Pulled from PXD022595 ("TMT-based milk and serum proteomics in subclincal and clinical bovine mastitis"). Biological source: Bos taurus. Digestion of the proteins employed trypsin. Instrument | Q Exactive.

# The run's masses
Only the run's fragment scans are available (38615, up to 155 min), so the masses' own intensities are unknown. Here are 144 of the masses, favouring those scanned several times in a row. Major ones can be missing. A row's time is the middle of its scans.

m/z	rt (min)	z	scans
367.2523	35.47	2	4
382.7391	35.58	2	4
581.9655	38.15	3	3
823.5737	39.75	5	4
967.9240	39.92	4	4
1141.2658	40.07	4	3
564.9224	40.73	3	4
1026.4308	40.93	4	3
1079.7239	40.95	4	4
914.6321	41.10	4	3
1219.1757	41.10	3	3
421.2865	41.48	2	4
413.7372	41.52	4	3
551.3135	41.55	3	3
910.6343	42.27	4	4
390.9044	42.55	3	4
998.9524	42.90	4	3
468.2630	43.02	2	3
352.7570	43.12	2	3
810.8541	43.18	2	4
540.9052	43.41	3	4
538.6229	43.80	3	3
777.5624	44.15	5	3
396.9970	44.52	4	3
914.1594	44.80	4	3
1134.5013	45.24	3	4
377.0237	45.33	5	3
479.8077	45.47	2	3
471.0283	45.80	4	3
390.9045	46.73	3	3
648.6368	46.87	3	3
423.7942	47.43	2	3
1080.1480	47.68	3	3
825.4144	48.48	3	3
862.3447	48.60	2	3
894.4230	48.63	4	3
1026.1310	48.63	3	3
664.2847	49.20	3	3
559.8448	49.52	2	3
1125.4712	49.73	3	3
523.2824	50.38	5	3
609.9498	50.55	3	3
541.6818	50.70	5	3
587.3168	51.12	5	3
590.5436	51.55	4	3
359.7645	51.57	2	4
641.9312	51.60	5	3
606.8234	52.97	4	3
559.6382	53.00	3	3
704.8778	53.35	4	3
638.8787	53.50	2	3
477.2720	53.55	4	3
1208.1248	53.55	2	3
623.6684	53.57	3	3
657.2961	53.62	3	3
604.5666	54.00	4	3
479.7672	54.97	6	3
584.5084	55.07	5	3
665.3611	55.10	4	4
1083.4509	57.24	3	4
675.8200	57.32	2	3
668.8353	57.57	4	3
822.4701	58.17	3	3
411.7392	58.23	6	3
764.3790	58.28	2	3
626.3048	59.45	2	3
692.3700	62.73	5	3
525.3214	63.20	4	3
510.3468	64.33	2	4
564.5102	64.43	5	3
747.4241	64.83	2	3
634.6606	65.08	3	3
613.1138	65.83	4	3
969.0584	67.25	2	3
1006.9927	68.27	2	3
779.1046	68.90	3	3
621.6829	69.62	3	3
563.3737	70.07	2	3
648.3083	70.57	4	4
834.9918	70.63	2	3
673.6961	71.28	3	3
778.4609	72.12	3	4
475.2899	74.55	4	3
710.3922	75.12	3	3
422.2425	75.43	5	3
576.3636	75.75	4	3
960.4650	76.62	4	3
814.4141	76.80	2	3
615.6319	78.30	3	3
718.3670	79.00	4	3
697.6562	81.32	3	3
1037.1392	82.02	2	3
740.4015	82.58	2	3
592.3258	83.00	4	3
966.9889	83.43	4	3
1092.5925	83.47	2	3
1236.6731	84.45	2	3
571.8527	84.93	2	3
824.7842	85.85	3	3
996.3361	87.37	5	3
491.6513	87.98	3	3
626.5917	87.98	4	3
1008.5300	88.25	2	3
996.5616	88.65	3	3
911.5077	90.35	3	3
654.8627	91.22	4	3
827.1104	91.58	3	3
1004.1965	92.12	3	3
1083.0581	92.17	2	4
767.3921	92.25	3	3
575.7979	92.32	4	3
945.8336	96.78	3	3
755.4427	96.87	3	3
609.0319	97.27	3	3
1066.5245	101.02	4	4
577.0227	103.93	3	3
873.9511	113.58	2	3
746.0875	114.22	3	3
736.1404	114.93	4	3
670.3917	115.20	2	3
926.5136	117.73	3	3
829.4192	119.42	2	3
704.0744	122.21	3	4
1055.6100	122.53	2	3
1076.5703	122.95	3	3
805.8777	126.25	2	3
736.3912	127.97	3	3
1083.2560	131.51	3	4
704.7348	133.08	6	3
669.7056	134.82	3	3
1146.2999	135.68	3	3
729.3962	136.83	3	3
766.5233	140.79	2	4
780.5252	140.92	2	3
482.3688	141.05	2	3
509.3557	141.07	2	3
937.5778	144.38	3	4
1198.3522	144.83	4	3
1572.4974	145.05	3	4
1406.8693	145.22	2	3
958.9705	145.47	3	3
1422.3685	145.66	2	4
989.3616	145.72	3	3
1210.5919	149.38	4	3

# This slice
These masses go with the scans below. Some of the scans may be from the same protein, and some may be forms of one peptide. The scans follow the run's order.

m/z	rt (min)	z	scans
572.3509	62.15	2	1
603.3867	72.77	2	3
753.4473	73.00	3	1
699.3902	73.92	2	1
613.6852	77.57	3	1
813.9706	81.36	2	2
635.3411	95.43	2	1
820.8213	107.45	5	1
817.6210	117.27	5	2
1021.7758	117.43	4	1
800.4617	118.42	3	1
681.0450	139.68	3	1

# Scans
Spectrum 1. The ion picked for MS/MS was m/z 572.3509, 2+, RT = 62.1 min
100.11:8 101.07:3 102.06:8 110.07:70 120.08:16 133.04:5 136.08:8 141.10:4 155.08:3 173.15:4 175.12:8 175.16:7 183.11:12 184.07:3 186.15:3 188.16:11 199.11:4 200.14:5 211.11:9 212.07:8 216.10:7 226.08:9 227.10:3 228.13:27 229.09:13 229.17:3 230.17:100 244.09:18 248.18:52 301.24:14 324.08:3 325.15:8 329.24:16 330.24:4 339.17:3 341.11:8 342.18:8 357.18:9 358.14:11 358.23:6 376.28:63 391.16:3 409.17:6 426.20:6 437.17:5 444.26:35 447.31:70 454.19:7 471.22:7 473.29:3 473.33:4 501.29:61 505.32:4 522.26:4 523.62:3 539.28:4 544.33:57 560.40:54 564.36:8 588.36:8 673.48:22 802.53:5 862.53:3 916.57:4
Ions assigned: 102.06 -> Imm-E; 200.14 -> a2; 211.11 -> b2-17; 228.13 -> b2; 230.17 -> intact tag; 325.15 -> b3-17; 339.17 -> internal NEL-18; 342.18 -> b3; 357.18 -> internal NEL; 358.14 -> internal NNE; 376.28 -> y1; 447.31 -> y2; 454.19 -> b4-17; 471.22 -> b4; 560.40 -> y3; 673.48 -> y4; 802.53 -> y5; 916.57 -> y6
Candidate: LNNELLAK[+229.1629] - firm

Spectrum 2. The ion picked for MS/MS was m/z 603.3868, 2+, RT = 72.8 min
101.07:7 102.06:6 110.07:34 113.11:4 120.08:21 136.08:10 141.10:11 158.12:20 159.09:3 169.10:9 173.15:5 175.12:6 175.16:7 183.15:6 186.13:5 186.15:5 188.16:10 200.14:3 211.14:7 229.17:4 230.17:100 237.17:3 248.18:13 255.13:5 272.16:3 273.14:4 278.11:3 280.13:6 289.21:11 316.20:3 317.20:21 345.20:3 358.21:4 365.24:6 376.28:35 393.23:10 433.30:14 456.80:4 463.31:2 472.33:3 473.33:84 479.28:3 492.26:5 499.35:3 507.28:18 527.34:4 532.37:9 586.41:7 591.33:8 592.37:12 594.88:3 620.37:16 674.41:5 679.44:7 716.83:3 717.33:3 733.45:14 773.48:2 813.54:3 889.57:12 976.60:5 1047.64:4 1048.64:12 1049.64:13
Ions assigned: 120.08 -> Imm-F; 230.17 -> intact tag; 289.21 -> a1; 317.20 -> b1; 358.21 -> internal PLF; 376.28 -> y1; 433.30 -> y2; 499.35 -> a3; 527.34 -> b3; 532.37 -> y3; 594.88 -> precursor-17(2+); 674.41 -> b4; 679.44 -> y4; 773.48 -> b5; 889.57 -> y6
Candidate: [+229.1629]-SPLFVGK[+229.1629] - firm

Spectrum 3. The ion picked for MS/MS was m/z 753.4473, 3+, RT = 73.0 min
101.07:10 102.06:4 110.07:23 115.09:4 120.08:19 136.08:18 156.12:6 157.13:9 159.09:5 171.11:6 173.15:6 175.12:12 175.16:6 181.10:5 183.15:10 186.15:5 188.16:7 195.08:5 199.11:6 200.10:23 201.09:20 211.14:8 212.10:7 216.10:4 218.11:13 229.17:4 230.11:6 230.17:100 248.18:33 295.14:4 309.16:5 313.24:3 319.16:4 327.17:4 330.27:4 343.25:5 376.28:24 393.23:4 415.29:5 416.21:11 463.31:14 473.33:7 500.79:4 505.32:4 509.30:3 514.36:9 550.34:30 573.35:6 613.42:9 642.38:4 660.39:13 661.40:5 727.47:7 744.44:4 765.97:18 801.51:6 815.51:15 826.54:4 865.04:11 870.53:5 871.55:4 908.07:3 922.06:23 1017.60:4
Ions assigned: 101.07 -> Imm-Q; 120.08 -> Imm-F; 200.10 -> y2-18; 201.09 -> y2-17; 216.10 -> b2; 218.11 -> y2; 230.17 -> intact tag; 309.16 -> internal PTQ-18; 319.16 -> y3; 327.17 -> internal PTQ; 416.21 -> y4; 500.79 -> b7-17(2+); 509.30 -> b7(2+); 514.36 -> internal VGK[+229.1629]; 573.35 -> b3; 613.42 -> internal VGK[+229.1629]V; 642.38 -> b4-18; 660.39 -> b4; 765.97 -> b10(2+); 815.51 -> b11(2+); 865.04 -> b12(2+); 870.53 -> b6; 922.06 -> b13(2+); 1017.60 -> b7
Candidate: NTK[+229.1629]SPLFVGK[+229.1629]VVNPTQA - firm

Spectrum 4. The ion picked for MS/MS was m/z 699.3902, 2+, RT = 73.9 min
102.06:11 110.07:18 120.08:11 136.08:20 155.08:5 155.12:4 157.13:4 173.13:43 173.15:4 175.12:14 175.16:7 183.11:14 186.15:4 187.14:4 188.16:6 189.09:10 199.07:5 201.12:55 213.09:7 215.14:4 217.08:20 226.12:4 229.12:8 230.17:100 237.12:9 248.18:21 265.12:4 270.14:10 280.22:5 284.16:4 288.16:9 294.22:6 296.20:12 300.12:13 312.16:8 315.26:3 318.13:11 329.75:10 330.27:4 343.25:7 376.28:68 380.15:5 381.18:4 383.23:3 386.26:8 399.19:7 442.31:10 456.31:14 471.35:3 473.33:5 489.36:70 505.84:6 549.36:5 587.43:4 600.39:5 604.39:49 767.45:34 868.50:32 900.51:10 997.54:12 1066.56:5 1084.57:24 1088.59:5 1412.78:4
Ions assigned: 102.06 -> Imm-E; 136.08 -> Imm-Y; 173.13 -> a2; 183.11 -> b2-18; 189.09 -> internal SE-28; 199.07 -> internal SE-18; 201.12 -> b2; 217.08 -> internal SE; 229.12 -> internal DL; 230.17 -> intact tag; 237.12 -> internal TY-28; 265.12 -> internal TY; 270.14 -> internal SIS-18; 288.16 -> internal SIS; 296.20 -> b3-18; 300.12 -> internal SET-18; 318.13 -> internal SET; 376.28 -> y1; 380.15 -> internal TYD; 383.23 -> b4-18; 471.35 -> y2-18; 489.36 -> y2; 604.39 -> y3; 767.45 -> y4; 868.50 -> y5; 997.54 -> y6; 1066.56 -> y7-18; 1084.57 -> y7
Candidate: LSISETYDLK[+229.1629] - firm

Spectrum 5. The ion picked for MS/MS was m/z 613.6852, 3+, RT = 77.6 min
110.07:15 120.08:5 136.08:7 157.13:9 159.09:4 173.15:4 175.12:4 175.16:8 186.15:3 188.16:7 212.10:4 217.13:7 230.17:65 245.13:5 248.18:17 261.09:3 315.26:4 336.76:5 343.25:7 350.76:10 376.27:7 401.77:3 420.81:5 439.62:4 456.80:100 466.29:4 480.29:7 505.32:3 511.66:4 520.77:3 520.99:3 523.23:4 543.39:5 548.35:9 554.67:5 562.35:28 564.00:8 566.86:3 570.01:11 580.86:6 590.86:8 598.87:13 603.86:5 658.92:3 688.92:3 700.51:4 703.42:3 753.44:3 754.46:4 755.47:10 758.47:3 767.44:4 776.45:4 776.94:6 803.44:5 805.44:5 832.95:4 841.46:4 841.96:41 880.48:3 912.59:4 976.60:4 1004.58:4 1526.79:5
Ions assigned: 120.08 -> Imm-F; 159.09 -> Imm-W; 230.17 -> intact tag; 261.09 -> y2-18; 480.29 -> b4(2+); 523.23 -> y4; 658.92 -> b5(2+); 776.94 -> y8(2+); 880.48 -> y5
Candidate: [+229.1629]-GK[+229.1629]WEK[+229.1629]PFEM - tentative

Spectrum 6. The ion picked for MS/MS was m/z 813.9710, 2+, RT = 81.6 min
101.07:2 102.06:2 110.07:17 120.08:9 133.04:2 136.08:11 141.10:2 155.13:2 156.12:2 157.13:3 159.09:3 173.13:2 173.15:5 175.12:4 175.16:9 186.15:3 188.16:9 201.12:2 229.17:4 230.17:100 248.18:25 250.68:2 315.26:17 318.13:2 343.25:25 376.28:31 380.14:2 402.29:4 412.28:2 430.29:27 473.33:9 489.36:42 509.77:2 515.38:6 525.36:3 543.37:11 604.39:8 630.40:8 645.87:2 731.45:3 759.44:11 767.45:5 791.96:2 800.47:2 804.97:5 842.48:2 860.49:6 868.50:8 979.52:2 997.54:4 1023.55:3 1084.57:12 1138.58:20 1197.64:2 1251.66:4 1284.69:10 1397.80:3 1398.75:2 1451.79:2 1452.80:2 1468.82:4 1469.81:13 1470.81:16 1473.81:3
Against scan 4, the neutral mass is about 229.16 Da heavier. Recurring here: scan 4's y1, y2, y3, y4, y5, y6 and y7. Shifted by that mass: scan 4's b2 to 430.29.
Ions assigned: 102.06 -> Imm-E; 136.08 -> Imm-Y; 173.13 -> internal SI-28; 201.12 -> internal SI; 230.17 -> intact tag; 315.26 -> a1; 318.13 -> internal SET; 343.25 -> b1; 376.28 -> y1; 380.14 -> internal TYD; 402.29 -> a2; 412.28 -> b2-18; 430.29 -> b2; 489.36 -> y2; 515.38 -> a3; 525.36 -> b3-18; 543.37 -> b3; 604.39 -> y3; 630.40 -> b4; 731.45 -> a5; 759.44 -> b5; 767.45 -> y4; 804.97 -> precursor-18(2+); 842.48 -> b6-18; 860.49 -> b6; 868.50 -> y5; 979.52 -> y6-18; 997.54 -> y6; 1023.55 -> b7; 1084.57 -> y7; 1138.58 -> b8; 1251.66 -> b9; 1284.69 -> y9
Candidate: [+229.1629]-LSISETYDLK[+229.1629] - firm

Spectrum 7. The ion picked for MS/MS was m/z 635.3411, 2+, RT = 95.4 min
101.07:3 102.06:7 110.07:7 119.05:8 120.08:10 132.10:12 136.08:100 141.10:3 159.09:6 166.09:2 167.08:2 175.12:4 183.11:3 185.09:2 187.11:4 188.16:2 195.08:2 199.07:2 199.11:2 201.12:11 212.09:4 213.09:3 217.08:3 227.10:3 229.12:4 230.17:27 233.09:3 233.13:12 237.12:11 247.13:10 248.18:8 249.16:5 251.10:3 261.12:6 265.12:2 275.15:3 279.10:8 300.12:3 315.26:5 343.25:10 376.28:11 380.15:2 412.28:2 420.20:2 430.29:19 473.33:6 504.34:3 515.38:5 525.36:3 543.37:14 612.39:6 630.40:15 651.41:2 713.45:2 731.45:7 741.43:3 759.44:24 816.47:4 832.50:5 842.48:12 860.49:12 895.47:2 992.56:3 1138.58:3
Against scan 6, this peptide measures about 357.26 Da lighter. Recurring here: scan 6's b1, b2, b3, b4, b5, b6 and b8. Shifted by that mass: that scan's y2 to 132.10 (y1 here), y3 to 247.13 (y2 here).
Ions assigned: 102.06 -> Imm-E; 132.10 -> y1; 136.08 -> Imm-Y; 183.11 -> internal SI-18; 199.07 -> internal SE-18; 201.12 -> internal SI; 217.08 -> internal SE; 229.12 -> y2-18; 230.17 -> intact tag; 237.12 -> internal TY-28; 247.13 -> y2; 251.10 -> internal YD-28; 265.12 -> internal TY; 279.10 -> internal YD; 315.26 -> a1; 343.25 -> b1; 380.15 -> internal TYD; 412.28 -> b2-18; 430.29 -> b2; 515.38 -> a3; 525.36 -> b3-18; 543.37 -> b3; 612.39 -> b4-18; 630.40 -> b4; 731.45 -> a5; 741.43 -> b5-18; 759.44 -> b5; 832.50 -> a6; 842.48 -> b6-18; 860.49 -> b6; 1138.58 -> b8
Candidate: [+229.1629]-LSISETYDL - firm

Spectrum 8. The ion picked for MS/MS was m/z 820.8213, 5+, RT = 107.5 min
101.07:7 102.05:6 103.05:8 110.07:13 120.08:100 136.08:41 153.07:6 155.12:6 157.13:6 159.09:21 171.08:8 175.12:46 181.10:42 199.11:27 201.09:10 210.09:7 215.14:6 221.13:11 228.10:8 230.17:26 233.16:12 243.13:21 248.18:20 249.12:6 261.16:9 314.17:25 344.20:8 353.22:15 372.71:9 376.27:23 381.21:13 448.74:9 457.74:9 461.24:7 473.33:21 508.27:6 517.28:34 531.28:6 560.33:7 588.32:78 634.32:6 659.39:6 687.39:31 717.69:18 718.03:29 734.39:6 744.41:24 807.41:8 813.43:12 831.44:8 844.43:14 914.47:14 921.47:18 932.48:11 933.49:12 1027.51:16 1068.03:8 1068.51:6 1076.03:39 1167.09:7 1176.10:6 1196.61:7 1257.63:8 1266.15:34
Ions assigned: 102.05 -> Imm-E; 120.08 -> Imm-F; 136.08 -> Imm-Y; 175.12 -> y1; 201.09 -> internal EA; 215.14 -> internal LE-28; 221.13 -> internal TF-28; 230.17 -> intact tag; 233.16 -> internal FL-28; 243.13 -> internal LE; 249.12 -> internal TF; 261.16 -> internal FL; 314.17 -> internal LEA; 461.24 -> internal FLEA; 517.28 -> b3; 560.33 -> a4; 588.32 -> b4; 659.39 -> a5; 687.39 -> b5; 717.69 -> y17(3+); 718.03 -> y17(3+) M+1; 744.41 -> b6; 807.41 -> y12(2+); 813.43 -> b7-18; 831.44 -> b7; 914.47 -> b8-18; 921.47 -> y14(2+); 932.48 -> b8; 933.49 -> b8 M+1; 1027.51 -> y16(2+); 1076.03 -> y17(2+); 1167.09 -> y19-18(2+); 1176.10 -> y19(2+); 1196.61 -> y9
Candidate: [+229.1629]-GTEAVGSTFLEAIPM[+15.9949]SLPPDVEFNRPFLC[+57.0215]ILYDR - good

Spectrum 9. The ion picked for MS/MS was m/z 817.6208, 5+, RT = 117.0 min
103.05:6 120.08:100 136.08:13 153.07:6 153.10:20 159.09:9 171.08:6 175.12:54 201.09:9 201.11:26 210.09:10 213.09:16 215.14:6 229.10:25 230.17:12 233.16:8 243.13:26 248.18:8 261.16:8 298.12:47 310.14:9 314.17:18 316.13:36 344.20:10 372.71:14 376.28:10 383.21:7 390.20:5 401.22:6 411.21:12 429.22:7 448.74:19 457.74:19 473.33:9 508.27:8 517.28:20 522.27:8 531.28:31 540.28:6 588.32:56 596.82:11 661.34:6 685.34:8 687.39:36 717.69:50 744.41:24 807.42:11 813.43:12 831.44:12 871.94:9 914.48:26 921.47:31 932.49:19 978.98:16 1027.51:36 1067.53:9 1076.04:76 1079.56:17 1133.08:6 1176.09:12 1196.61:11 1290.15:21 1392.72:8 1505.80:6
Against scan 8, this peptide measures about 16.00 Da lighter. Recurring here: that scan's y1, y9, y12(2+), y14(2+), y16(2+), y17(2+), y17(3+) and y19(2+).
Ions assigned: 120.08 -> Imm-F; 136.08 -> Imm-Y; 175.12 -> y1; 201.09 -> internal EA; 201.11 -> internal PM-28; 213.09 -> internal PD; 215.14 -> internal LE-28; 229.10 -> internal PM; 230.17 -> intact tag; 233.16 -> internal FL-28; 243.13 -> internal LE; 261.16 -> internal FL; 298.12 -> internal PMS-18; 310.14 -> internal PPD; 314.17 -> internal LEA; 316.13 -> internal PMS; 390.20 -> internal FLE; 411.21 -> y6-18(2+); 429.22 -> internal IPMS; 517.28 -> b3; 588.32 -> b4; 685.34 -> y16(3+); 687.39 -> b5; 717.69 -> y17(3+); 744.41 -> b6; 807.42 -> y12(2+); 813.43 -> b7-18; 831.44 -> b7; 871.94 -> y13(2+); 914.48 -> b8-18; 921.47 -> y14(2+); 932.49 -> b8; 978.98 -> y15(2+); 1027.51 -> y16(2+); 1067.53 -> y17-17(2+); 1076.04 -> y17(2+); 1079.56 -> b9; 1176.09 -> y19(2+); 1196.61 -> y9; 1290.15 -> y21(2+); 1392.72 -> b12; 1505.80 -> b13
Candidate: [+229.1629]-GTEAVGSTFLEAIPMSLPPDVEFNRPFLC[+57.0215]ILYDR - firm

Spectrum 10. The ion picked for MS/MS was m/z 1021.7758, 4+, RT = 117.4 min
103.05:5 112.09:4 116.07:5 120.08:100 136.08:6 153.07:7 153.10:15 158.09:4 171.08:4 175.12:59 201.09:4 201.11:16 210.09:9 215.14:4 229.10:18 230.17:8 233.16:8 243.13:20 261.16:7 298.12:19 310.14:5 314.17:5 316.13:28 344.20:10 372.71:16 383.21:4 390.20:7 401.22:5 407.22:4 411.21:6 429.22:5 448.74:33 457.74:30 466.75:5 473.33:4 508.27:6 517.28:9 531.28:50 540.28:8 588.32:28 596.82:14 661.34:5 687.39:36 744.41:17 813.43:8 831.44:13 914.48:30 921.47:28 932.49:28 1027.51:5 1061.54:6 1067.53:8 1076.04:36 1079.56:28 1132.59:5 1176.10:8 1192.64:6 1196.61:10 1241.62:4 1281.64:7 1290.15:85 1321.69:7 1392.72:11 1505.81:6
The same neutral mass as scan 9, at another charge and at about the same time. Shared peaks include that scan's b13, y1, y9, y14(2+), y16(2+), y17(2+), y19(2+) and y21(2+).
Ions assigned: 112.09 -> Imm-R-17; 120.08 -> Imm-F; 136.08 -> Imm-Y; 158.09 -> y1-17; 175.12 -> y1; 201.09 -> internal EA; 201.11 -> internal PM-28; 215.14 -> internal LE-28; 229.10 -> internal PM; 230.17 -> intact tag; 233.16 -> internal FL-28; 243.13 -> internal LE; 261.16 -> internal FL; 298.12 -> internal PMS-18; 310.14 -> internal PPD; 314.17 -> internal LEA; 316.13 -> internal PMS; 390.20 -> internal FLE; 411.21 -> y6-18(2+); 429.22 -> internal IPMS; 517.28 -> b3; 588.32 -> b4; 687.39 -> b5; 744.41 -> b6; 813.43 -> b7-18; 831.44 -> b7; 914.48 -> b8-18; 921.47 -> y14(2+); 932.49 -> b8; 1027.51 -> y16(2+); 1061.54 -> b9-18; 1067.53 -> y17-17(2+); 1076.04 -> y17(2+); 1079.56 -> b9; 1132.59 -> y18(2+); 1176.10 -> y19(2+); 1192.64 -> b10; 1196.61 -> y9; 1241.62 -> y20(2+); 1281.64 -> y21-17(2+); 1290.15 -> y21(2+); 1321.69 -> b11; 1392.72 -> b12; 1505.81 -> b13
Candidate: [+229.1629]-GTEAVGSTFLEAIPMSLPPDVEFNRPFLC[+57.0215]ILYDR - firm

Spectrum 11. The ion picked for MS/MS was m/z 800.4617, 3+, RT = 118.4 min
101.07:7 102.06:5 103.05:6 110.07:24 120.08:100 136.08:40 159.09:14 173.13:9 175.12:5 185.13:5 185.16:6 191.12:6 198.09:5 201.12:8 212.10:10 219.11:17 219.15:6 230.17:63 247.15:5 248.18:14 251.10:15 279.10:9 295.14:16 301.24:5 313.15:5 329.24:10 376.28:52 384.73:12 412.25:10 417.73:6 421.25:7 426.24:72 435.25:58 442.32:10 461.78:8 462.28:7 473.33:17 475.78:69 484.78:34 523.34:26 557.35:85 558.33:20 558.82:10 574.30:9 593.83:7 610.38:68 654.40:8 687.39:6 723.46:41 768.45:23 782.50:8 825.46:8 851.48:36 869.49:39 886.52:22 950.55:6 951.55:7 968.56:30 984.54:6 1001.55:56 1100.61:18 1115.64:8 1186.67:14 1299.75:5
Ions assigned: 120.08 -> Imm-F; 136.08 -> Imm-Y; 173.13 -> internal TV-28; 185.13 -> internal AL; 191.12 -> internal FA-28; 201.12 -> internal TV; 212.10 -> internal PN; 219.11 -> internal FA; 230.17 -> intact tag; 251.10 -> internal N[+0.9840]Y-28; 279.10 -> internal N[+0.9840]Y; 301.24 -> a1; 329.24 -> b1; 376.28 -> y1; 435.25 -> y5-17(2+); 442.32 -> b2; 523.34 -> y2; 557.35 -> b3; 610.38 -> y3; 654.40 -> b4; 723.46 -> y4; 768.45 -> b5; 851.48 -> b6-18; 869.49 -> b6; 886.52 -> y5; 950.55 -> b7-18; 951.55 -> b7-18 M+1; 968.56 -> b7; 1001.55 -> y6; 1100.61 -> y7; 1115.64 -> b8; 1186.67 -> b9; 1299.75 -> b10
Candidate: [+229.1629]-VLDPNTVFALVN[+0.9840]YISFK[+229.1629] - firm

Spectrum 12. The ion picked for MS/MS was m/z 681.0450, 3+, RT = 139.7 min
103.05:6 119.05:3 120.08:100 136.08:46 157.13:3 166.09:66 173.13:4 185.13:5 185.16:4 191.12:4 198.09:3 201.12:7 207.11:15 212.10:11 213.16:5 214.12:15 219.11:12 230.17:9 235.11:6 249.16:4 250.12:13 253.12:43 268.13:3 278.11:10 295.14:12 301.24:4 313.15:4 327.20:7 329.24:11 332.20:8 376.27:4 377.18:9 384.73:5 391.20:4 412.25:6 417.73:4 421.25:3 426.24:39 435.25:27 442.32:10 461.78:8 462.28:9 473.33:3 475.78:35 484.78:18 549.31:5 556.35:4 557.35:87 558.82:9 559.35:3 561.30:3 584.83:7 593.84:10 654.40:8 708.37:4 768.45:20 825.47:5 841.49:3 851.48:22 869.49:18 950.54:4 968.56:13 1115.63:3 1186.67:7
Compared with scan 11, the neutral mass is about 358.25 Da lighter. Recurring here: that scan's b2, b3, b4, b5, b6, b7, b8 and b9.
Ions assigned: 120.08 -> Imm-F; 136.08 -> Imm-Y; 157.13 -> internal AL-28; 166.09 -> y1; 173.13 -> internal TV-28; 185.13 -> internal AL; 185.16 -> internal LV-28; 191.12 -> internal FA-28; 201.12 -> internal TV; 212.10 -> internal PN; 213.16 -> internal LV; 214.12 -> internal VN; 219.11 -> internal FA; 230.17 -> intact tag; 235.11 -> y2-18; 250.12 -> internal NY-28; 253.12 -> y2; 278.11 -> internal NY; 295.14 -> internal PNT-18; 301.24 -> a1; 313.15 -> internal PNT; 327.20 -> internal LVN; 329.24 -> b1; 332.20 -> internal FAL; 377.18 -> internal VNY; 391.20 -> internal NYI; 442.32 -> b2; 557.35 -> b3; 654.40 -> b4; 768.45 -> b5; 841.49 -> a6; 851.48 -> b6-18; 869.49 -> b6; 950.54 -> b7-18; 968.56 -> b7; 1115.63 -> b8; 1186.67 -> b9
Candidate: [+229.1629]-VLDPNTVFALVNYISF - firm

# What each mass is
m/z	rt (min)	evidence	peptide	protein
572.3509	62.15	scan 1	LNNELLAK[+229.1629]	SERPINA1
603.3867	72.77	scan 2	[+229.1629]-SPLFVGK[+229.1629]	SERPINA1
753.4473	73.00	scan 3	NTK[+229.1629]SPLFVGK[+229.1629]VVNPTQA	SERPINA1
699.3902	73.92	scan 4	LSISETYDLK[+229.1629]	SERPINA1
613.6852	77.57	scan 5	[+229.1629]-GK[+229.1629]WEK[+229.1629]PFEM (only a guess)	SERPINA1, if the peptide is right
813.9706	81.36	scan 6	[+229.1629]-LSISETYDLK[+229.1629]	SERPINA1
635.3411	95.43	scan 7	[+229.1629]-LSISETYDL	SERPINA1
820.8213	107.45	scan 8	[+229.1629]-GTEAVGSTFLEAIPM[+15.9949]SLPPDVEFNRPFLC[+57.0215]ILYDR	SERPINA1
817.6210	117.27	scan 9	[+229.1629]-GTEAVGSTFLEAIPMSLPPDVEFNRPFLC[+57.0215]ILYDR	SERPINA1
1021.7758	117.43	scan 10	[+229.1629]-GTEAVGSTFLEAIPMSLPPDVEFNRPFLC[+57.0215]ILYDR	SERPINA1
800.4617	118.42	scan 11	[+229.1629]-VLDPNTVFALVN[+0.9840]YISFK[+229.1629]	SERPINA1
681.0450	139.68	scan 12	[+229.1629]-VLDPNTVFALVNYISF	SERPINA1

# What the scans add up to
- Scans 1, 2, 3, 4, 6, 7, 8, 9, 10, 11 and 12: 8 peptides of Alpha-1-antiproteinase (SERPINA1, P34955). These scans cover residues 197-213, 289-296, 313-322 and 366-416 of its 416 residues. Scan 5 may belong here too.